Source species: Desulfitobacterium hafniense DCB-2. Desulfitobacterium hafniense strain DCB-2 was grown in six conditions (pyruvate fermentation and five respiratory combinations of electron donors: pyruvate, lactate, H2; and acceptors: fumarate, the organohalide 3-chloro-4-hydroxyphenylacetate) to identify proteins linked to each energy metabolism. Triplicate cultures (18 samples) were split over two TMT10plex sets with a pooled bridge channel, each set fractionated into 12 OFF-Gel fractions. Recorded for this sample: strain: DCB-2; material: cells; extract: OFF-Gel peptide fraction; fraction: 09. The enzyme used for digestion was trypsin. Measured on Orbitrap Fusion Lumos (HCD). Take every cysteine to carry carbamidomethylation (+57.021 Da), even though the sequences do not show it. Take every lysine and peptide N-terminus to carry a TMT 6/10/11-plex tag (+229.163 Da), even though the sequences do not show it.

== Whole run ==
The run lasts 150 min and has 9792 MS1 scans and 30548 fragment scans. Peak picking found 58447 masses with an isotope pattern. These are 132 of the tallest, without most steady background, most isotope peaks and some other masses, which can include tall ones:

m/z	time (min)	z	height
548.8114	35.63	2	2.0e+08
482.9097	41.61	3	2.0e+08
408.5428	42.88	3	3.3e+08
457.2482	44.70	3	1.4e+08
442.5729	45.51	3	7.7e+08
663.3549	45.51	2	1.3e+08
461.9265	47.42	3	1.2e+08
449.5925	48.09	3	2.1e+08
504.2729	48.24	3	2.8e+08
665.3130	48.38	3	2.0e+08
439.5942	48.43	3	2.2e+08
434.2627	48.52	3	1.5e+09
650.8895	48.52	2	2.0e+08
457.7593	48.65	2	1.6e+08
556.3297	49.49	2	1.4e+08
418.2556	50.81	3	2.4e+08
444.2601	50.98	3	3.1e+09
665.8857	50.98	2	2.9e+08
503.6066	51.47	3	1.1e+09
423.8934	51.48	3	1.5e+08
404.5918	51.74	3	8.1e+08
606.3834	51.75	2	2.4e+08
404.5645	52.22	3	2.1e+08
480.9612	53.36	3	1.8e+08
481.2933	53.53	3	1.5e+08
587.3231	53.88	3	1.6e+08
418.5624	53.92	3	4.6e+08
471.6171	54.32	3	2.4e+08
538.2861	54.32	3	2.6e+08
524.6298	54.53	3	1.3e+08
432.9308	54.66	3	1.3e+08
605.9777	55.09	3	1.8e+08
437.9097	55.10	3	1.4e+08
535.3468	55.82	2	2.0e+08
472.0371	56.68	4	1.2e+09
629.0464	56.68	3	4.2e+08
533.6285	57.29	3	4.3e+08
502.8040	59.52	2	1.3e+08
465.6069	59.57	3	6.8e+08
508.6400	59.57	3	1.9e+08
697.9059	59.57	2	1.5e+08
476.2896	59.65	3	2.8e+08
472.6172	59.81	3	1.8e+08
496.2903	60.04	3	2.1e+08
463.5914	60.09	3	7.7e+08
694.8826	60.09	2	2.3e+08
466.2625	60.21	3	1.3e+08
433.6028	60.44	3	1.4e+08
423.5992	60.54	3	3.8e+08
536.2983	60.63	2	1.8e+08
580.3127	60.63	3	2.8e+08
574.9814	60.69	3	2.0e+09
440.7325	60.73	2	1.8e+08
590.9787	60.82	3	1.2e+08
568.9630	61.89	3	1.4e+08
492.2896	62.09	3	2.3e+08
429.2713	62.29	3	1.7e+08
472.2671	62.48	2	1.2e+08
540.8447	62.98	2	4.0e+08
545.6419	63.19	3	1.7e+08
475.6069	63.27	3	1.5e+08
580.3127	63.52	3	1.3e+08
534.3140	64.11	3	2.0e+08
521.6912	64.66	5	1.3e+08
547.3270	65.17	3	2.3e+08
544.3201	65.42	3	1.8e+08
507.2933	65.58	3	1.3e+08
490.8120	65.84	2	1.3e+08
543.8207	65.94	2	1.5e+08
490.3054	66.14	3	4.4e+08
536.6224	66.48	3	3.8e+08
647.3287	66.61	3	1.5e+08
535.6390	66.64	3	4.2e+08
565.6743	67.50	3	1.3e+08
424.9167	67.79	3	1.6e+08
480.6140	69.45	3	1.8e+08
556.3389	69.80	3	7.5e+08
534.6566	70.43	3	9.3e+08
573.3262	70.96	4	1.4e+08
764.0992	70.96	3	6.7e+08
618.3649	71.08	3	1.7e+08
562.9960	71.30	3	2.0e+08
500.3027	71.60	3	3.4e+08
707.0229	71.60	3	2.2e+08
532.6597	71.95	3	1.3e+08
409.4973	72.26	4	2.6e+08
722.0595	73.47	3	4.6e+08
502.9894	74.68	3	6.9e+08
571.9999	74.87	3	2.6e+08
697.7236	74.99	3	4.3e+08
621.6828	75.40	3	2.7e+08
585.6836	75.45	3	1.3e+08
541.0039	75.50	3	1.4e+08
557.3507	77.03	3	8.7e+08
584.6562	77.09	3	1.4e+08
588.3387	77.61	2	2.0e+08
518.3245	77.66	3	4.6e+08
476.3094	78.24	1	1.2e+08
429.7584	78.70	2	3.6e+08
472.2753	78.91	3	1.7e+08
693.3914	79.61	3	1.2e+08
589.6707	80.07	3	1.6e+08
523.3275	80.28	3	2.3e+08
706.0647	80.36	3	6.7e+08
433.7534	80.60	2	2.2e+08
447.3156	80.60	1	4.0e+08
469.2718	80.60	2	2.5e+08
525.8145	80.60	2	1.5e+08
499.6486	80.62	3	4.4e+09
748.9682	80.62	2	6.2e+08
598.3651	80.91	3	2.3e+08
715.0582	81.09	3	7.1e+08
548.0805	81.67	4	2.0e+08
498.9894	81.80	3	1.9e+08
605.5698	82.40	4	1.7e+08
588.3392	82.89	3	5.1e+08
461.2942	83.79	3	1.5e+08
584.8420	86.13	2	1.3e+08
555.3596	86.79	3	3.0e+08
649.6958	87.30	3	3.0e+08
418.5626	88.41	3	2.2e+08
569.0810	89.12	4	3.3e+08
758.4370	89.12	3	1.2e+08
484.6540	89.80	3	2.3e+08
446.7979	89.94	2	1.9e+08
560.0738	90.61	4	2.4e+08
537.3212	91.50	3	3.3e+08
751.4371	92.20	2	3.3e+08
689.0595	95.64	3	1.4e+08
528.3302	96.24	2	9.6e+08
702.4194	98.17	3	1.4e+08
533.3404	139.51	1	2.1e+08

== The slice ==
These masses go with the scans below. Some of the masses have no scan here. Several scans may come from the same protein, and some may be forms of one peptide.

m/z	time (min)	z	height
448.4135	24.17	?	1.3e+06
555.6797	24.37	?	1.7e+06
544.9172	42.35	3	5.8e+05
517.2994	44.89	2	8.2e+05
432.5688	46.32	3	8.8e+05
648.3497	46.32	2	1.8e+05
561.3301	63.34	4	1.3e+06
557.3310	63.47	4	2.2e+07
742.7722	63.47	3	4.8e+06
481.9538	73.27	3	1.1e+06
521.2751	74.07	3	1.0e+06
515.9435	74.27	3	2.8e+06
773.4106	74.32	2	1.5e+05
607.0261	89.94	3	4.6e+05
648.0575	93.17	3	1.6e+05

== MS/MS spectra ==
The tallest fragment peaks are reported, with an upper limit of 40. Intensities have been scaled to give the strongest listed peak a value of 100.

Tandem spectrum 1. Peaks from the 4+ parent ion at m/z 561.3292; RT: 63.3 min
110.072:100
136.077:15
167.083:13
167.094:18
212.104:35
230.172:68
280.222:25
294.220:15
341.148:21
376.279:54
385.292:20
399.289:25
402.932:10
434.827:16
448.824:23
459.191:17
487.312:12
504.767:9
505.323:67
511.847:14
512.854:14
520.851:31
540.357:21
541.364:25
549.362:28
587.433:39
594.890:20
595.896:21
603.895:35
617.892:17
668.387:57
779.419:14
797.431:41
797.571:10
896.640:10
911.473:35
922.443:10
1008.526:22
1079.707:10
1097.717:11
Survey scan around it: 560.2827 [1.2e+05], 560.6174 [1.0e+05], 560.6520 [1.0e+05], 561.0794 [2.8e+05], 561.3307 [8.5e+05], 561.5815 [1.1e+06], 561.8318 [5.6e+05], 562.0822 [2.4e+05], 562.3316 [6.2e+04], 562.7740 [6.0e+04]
Peptide: unknown

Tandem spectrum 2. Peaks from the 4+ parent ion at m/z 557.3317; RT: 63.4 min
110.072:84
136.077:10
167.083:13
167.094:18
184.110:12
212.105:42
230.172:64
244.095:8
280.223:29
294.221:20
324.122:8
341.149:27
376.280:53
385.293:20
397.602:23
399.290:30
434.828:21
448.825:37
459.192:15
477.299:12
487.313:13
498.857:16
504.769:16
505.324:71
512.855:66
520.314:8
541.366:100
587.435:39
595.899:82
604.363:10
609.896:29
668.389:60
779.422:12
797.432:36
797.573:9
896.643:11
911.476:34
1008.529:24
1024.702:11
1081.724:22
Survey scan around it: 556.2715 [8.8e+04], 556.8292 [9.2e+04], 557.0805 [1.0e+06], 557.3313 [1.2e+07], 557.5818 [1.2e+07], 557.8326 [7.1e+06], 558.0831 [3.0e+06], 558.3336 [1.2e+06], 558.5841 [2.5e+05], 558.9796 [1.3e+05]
Peptide: KPLVQGHPNEYEK (confidence 99%)
Protein: 4-hydroxy-tetrahydrodipicolinate reductase (dapB, B8FQZ3)
Fragment ions: {"immonium H": 110.07, "immonium Y": 136.08, "internal PN-CO": 184.11, "internal PN": 212.11, "intact tag": 230.17, "internal NE": 244.10, "b1^2": 294.22, "internal PNE": 341.15, "y1": 376.28, "b3^2": 399.29, "b4^2": 448.83, "b9^3": 477.30, "y2-H2O": 487.31, "y6^2": 504.77, "y2": 505.32, "b5^2": 512.86, "b10^3": 520.31, "b6^2": 541.37, "b1": 587.44, "b7^2": 609.90, "y3": 668.39, "y4-H2O": 779.42, "y4": 797.43, "b3": 797.57, "b4": 896.64, "y5": 911.48, "y6": 1008.53, "b5": 1024.70, "b6": 1081.72}

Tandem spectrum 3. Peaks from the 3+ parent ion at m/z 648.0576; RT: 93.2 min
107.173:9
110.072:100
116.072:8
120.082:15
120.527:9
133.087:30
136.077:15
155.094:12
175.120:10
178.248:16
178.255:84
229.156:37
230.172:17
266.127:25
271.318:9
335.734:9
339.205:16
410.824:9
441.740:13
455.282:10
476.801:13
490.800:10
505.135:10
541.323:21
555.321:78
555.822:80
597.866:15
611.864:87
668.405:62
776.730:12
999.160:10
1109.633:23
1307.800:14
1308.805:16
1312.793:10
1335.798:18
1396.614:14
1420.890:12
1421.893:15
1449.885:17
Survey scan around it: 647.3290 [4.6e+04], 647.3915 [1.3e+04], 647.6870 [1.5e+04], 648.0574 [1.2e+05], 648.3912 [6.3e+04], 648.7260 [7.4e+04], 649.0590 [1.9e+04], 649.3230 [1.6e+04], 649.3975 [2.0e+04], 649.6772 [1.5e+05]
Peptide: RQALPNAEILIHQPL (confidence 80%) / something else (confidence 20%)
Protein: ATP-dependent Clp protease proteolytic subunit 2 (clpP2, Q24S49), if the peptide is right
Fragment ions: {"immonium H": 110.07, "y2": 229.16, "intact tag": 230.17, "internal HQ": 266.13, "y3-H2O": 339.21, "b6^2": 455.28, "b7^2": 490.80, "b8^2": 555.32, "b8^2 13C": 555.82, "b9^2": 611.86, "b10^2": 668.41, "b8": 1109.63, "a10": 1307.80, "a10 13C": 1308.81, "b10": 1335.80}

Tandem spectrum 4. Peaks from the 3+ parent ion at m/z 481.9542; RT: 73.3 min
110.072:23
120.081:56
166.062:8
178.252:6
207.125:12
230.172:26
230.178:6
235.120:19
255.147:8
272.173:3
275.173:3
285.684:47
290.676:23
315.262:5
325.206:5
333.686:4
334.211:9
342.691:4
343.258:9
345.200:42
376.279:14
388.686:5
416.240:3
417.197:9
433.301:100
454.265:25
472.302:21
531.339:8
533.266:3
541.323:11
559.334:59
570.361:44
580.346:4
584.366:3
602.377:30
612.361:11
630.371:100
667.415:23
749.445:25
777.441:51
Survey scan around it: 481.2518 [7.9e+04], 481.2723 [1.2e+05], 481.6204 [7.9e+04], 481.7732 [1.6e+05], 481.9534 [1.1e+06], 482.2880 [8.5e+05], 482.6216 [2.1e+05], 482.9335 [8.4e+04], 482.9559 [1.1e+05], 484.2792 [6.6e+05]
Peptide: IESAFPHGK (confidence 99%)
Protein: Fumarate reductase/succinate dehydrogenase flavoprotein domain protein (Dhaf_2538, B8FUF1)
Fragment ions: {"immonium H": 110.07, "immonium F": 120.08, "internal PH-CO": 207.13, "intact tag": 230.17, "internal PH": 235.12, "y3^2": 285.68, "a1": 315.26, "y4^2": 334.21, "b1": 343.26, "y1": 376.28, "y2": 433.30, "b2": 472.30, "a3": 531.34, "b3-H2O": 541.32, "b3": 559.33, "y3": 570.36, "a4": 602.38, "b4-H2O": 612.36, "b4": 630.37, "y4": 667.42, "a5": 749.45, "b5": 777.44}

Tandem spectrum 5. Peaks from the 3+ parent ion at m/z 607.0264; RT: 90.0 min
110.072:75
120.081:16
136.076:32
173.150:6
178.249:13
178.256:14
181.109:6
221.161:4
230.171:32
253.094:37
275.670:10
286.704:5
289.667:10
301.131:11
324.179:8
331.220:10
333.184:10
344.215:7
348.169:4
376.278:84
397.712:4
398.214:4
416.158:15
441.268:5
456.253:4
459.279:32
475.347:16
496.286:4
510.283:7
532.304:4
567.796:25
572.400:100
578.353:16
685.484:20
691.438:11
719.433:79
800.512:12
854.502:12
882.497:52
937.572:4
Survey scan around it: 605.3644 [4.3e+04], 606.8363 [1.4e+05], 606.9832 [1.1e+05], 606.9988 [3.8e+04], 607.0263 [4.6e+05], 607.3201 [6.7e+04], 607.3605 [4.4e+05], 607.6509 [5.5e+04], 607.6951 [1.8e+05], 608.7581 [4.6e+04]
Peptide: TQFLYHDLPVK (confidence 99%)
Protein: Hydrogenase, Fe-only (Dhaf_2037, B8FRF9)
Fragment ions: {"immonium H": 110.07, "immonium F": 120.08, "immonium Y": 136.08, "intact tag": 230.17, "internal HD": 253.09, "y3^2": 286.70, "internal YH": 301.13, "b1": 331.22, "y1": 376.28, "internal YHD": 416.16, "b2-H2O": 441.27, "b2": 459.28, "y2": 475.35, "b6^2": 510.28, "b7^2": 567.80, "y3": 572.40, "a3": 578.35, "y4": 685.48, "a4": 691.44, "b4": 719.43, "y5": 800.51, "a5": 854.50, "b5": 882.50, "y6": 937.57}

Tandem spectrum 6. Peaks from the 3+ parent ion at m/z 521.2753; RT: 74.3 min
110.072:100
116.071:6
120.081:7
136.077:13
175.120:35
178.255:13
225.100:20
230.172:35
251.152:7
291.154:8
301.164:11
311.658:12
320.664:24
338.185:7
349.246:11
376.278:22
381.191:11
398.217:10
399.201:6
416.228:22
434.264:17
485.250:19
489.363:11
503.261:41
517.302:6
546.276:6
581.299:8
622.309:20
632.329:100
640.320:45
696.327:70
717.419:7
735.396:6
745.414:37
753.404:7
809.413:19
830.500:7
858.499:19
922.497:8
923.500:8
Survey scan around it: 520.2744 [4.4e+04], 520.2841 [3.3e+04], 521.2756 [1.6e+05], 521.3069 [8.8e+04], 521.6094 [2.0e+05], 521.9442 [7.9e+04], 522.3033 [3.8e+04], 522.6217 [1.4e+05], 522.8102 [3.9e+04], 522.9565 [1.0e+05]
Peptide: FGM(ox)DLIHSP(ox)QR (confidence 70%) / something else (confidence 30%)
Protein: Formate dehydrogenase, alpha subunit (Dhaf_1398, B8FNS9), if the peptide is right
Fragment ions: {"immonium H": 110.07, "immonium F": 120.08, "y1": 175.12, "internal HS": 225.10, "intact tag": 230.17, "internal IH": 251.15, "y5-H2O^2": 311.66, "y5^2": 320.66, "internal IHS": 338.19, "a1": 349.25, "y3-H2O": 398.22, "y3-NH3": 399.20, "y3": 416.23, "b2": 434.26, "y4-H2O": 485.25, "y4": 503.26, "b3-CH4SO": 517.30, "b3": 581.30, "y5-H2O": 622.31, "b4-CH4SO": 632.33, "y5": 640.32, "b4": 696.33, "y6-H2O": 735.40, "b5-CH4SO": 745.41, "y6": 753.40, "b5": 809.41, "b6-CH4SO": 858.50, "b6": 922.50, "b6 13C": 923.50}

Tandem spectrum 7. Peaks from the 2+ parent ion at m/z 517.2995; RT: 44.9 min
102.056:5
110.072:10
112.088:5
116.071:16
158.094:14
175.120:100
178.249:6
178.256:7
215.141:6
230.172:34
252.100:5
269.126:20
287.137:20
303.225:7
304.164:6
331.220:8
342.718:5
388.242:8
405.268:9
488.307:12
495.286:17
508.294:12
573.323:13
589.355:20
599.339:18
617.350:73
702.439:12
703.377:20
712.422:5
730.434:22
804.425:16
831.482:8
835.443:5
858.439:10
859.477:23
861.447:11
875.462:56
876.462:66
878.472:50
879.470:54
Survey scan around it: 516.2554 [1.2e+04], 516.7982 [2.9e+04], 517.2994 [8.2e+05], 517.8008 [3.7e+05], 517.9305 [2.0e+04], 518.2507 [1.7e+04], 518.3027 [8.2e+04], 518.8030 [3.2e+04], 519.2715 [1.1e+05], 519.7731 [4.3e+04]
Peptide: TGQTIER (confidence 99%)
Protein: ATP-dependent Clp protease proteolytic subunit 2 (clpP2, Q24S49)
Fragment ions: {"immonium E": 102.06, "immonium R-NH3": 112.09, "y1-NH3": 158.09, "y1": 175.12, "internal TI": 215.14, "intact tag": 230.17, "y2-NH3": 287.14, "a1": 303.23, "y2": 304.16, "b1": 331.22, "b2": 388.24, "a3": 488.31, "parent-H2O^2": 508.29, "a4": 589.36, "b4-H2O": 599.34, "b4": 617.35, "a5": 702.44, "y6": 703.38, "b5-H2O": 712.42, "b5": 730.43, "a6": 831.48, "b6": 859.48}

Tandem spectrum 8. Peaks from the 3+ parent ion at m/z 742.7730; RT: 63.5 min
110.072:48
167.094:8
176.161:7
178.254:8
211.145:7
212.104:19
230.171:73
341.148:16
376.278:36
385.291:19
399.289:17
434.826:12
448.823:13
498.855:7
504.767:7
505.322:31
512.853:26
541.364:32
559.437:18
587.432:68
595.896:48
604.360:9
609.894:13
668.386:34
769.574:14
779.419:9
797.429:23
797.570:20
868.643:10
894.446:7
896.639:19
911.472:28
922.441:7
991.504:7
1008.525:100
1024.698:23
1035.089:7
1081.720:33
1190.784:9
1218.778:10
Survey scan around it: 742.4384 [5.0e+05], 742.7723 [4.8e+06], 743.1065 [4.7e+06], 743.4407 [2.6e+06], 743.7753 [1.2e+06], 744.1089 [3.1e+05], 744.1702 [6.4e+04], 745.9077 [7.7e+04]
Same neutral mass as scan 2, in a different charge state and at about the same time. Recurring here: scan 2's b7^2, y1, y2, y3, y4, y5, y6 and y6^2.
Peptide: KPLVQGHPNEYEK (confidence 99%)
Protein: 4-hydroxy-tetrahydrodipicolinate reductase (dapB, B8FQZ3)
Fragment ions: {"immonium H": 110.07, "internal PL": 211.15, "internal PN": 212.10, "intact tag": 230.17, "internal PNE": 341.15, "y1": 376.28, "b3^2": 399.29, "b4^2": 448.82, "y6^2": 504.77, "y2": 505.32, "b5^2": 512.85, "b6^2": 541.36, "a1": 559.44, "b1": 587.43, "b7^2": 609.89, "y3": 668.39, "a3": 769.57, "y4-H2O": 779.42, "y4": 797.43, "b3": 797.57, "a4": 868.64, "y5-NH3": 894.45, "b4": 896.64, "y5": 911.47, "y6-NH3": 991.50, "y6": 1008.53, "b5": 1024.70, "b6": 1081.72, "a7": 1190.78, "b7": 1218.78}

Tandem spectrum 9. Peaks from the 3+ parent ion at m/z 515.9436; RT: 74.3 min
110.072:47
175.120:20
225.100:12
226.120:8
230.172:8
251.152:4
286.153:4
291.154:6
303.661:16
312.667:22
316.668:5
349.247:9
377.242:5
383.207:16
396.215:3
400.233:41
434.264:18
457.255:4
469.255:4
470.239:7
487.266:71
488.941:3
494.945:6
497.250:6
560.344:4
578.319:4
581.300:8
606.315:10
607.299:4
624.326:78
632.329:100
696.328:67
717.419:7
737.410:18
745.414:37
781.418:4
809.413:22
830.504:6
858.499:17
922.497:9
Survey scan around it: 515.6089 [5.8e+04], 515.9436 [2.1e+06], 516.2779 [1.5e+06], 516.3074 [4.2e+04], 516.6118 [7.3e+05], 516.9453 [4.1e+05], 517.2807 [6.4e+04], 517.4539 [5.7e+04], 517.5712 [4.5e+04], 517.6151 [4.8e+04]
Peptide: FGM(ox)DLIHSPQR (confidence 99%)
Protein: Formate dehydrogenase, alpha subunit (Dhaf_1398, B8FNS9)
Fragment ions: {"immonium H": 110.07, "y1": 175.12, "internal HS": 225.10, "internal PQ": 226.12, "intact tag": 230.17, "internal IH": 251.15, "y2-NH3": 286.15, "y5-H2O^2": 303.66, "y5^2": 312.67, "a1": 349.25, "b1": 377.24, "y3-NH3": 383.21, "y3": 400.23, "b2": 434.26, "y4-H2O": 469.26, "y4-NH3": 470.24, "y4": 487.27, "b3": 581.30, "y5-H2O": 606.32, "y5-NH3": 607.30, "y5": 624.33, "b4-CH4SO": 632.33, "b4": 696.33, "y6": 737.41, "b5-CH4SO": 745.41, "a5": 781.42, "b5": 809.41, "b6-CH4SO": 858.50, "b6": 922.50}

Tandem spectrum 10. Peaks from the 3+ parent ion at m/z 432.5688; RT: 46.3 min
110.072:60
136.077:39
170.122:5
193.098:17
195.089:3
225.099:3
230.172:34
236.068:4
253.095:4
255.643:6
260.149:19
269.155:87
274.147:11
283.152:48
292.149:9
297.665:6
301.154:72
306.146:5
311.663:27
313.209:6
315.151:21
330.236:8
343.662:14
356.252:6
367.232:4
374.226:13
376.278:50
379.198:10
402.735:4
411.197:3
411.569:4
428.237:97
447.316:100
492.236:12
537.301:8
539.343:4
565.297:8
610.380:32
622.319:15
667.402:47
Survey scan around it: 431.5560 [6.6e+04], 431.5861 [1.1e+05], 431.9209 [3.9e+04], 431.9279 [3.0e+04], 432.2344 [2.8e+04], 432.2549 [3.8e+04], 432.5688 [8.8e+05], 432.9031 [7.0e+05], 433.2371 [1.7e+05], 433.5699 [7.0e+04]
Peptide: M(ox)DHGYAK (confidence 99%)
Protein: Transcriptional regulator, ArsR family (Dhaf_1506, B8FP33)
Fragment ions: {"immonium H": 110.07, "immonium Y": 136.08, "internal HG": 195.09, "internal DH-CO": 225.10, "intact tag": 230.17, "internal DH": 253.10, "b3-H2O^2": 306.15, "b3^2": 315.15, "b4^2": 343.66, "y1": 376.28, "y5^2": 402.74, "b2-CH4SO": 428.24, "y2": 447.32, "b2": 492.24, "b3-CH4SO": 565.30, "y3": 610.38, "b4-CH4SO": 622.32, "y4": 667.40}

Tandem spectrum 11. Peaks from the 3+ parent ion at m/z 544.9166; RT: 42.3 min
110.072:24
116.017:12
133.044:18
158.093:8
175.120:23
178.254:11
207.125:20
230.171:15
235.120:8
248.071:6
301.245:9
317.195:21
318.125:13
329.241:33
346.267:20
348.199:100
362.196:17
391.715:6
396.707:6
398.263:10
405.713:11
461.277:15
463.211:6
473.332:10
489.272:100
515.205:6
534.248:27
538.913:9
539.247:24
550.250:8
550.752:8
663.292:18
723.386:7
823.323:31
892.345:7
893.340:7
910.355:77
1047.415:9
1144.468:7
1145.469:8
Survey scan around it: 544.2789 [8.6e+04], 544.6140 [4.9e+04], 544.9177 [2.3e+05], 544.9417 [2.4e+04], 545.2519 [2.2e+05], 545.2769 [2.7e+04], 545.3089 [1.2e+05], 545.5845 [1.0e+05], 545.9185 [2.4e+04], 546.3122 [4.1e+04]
Peptide: VCPHSCEAQCR (confidence 99%)
Protein: Hydrogenase, Fe-only (Dhaf_2037, B8FRF9)
Fragment ions: {"immonium H": 110.07, "immonium C(cam)": 133.04, "y1-NH3": 158.09, "y1": 175.12, "internal PH-CO": 207.13, "intact tag": 230.17, "internal PH": 235.12, "internal SC": 248.07, "a1": 301.25, "y2-NH3": 318.13, "b1": 329.24, "b4^2": 362.20, "b5-H2O^2": 396.71, "b5^2": 405.71, "a2": 461.28, "y3": 463.21, "b2": 489.27, "y8-H2O^2": 515.21, "y4": 534.25, "parent-H2O^3": 538.91, "b7^2": 550.25, "b7^2 13C": 550.75, "y5": 663.29, "b4": 723.39, "y6": 823.32, "y7-H2O": 892.35, "y7": 910.36, "y8": 1047.42, "y9": 1144.47, "y9 13C": 1145.47}

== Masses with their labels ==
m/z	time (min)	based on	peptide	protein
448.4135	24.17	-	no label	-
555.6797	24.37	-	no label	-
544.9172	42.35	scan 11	VCPHSCEAQCR	Hydrogenase, Fe-only (B8FRF9)
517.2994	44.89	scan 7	TGQTIER	clpP2
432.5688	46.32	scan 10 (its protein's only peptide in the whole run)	M(ox)DHGYAK	Transcriptional regulator, ArsR family (B8FP33) (rests on one peptide)
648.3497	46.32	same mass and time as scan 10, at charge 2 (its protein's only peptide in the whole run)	M(ox)DHGYAK	Transcriptional regulator, ArsR family (B8FP33) (rests on one peptide)
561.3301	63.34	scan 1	no label	-
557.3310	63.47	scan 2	KPLVQGHPNEYEK	dapB
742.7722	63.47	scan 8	KPLVQGHPNEYEK	dapB
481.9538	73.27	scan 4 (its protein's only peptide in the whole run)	IESAFPHGK	Fumarate reductase/succinate dehydrogenase flavoprotein domain protein (B8FUF1) (rests on one peptide)
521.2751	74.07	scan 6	FGM(ox)DLIHSP(ox)QR (uncertain)	Formate dehydrogenase, alpha subunit (B8FNS9), if the peptide is right
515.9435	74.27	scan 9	FGM(ox)DLIHSPQR	Formate dehydrogenase, alpha subunit (B8FNS9)
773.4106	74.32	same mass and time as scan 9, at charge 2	FGM(ox)DLIHSPQR	Formate dehydrogenase, alpha subunit (B8FNS9)
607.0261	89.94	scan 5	TQFLYHDLPVK	Hydrogenase, Fe-only (B8FRF9)
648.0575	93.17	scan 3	RQALPNAEILIHQPL (uncertain)	clpP2, if the peptide is right

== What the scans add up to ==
- Scans 5 and 11: 2 peptides of Hydrogenase, Fe-only (Dhaf_2037, B8FRF9). These scans cover residues 155-165 and 448-458 of its 1150 residues.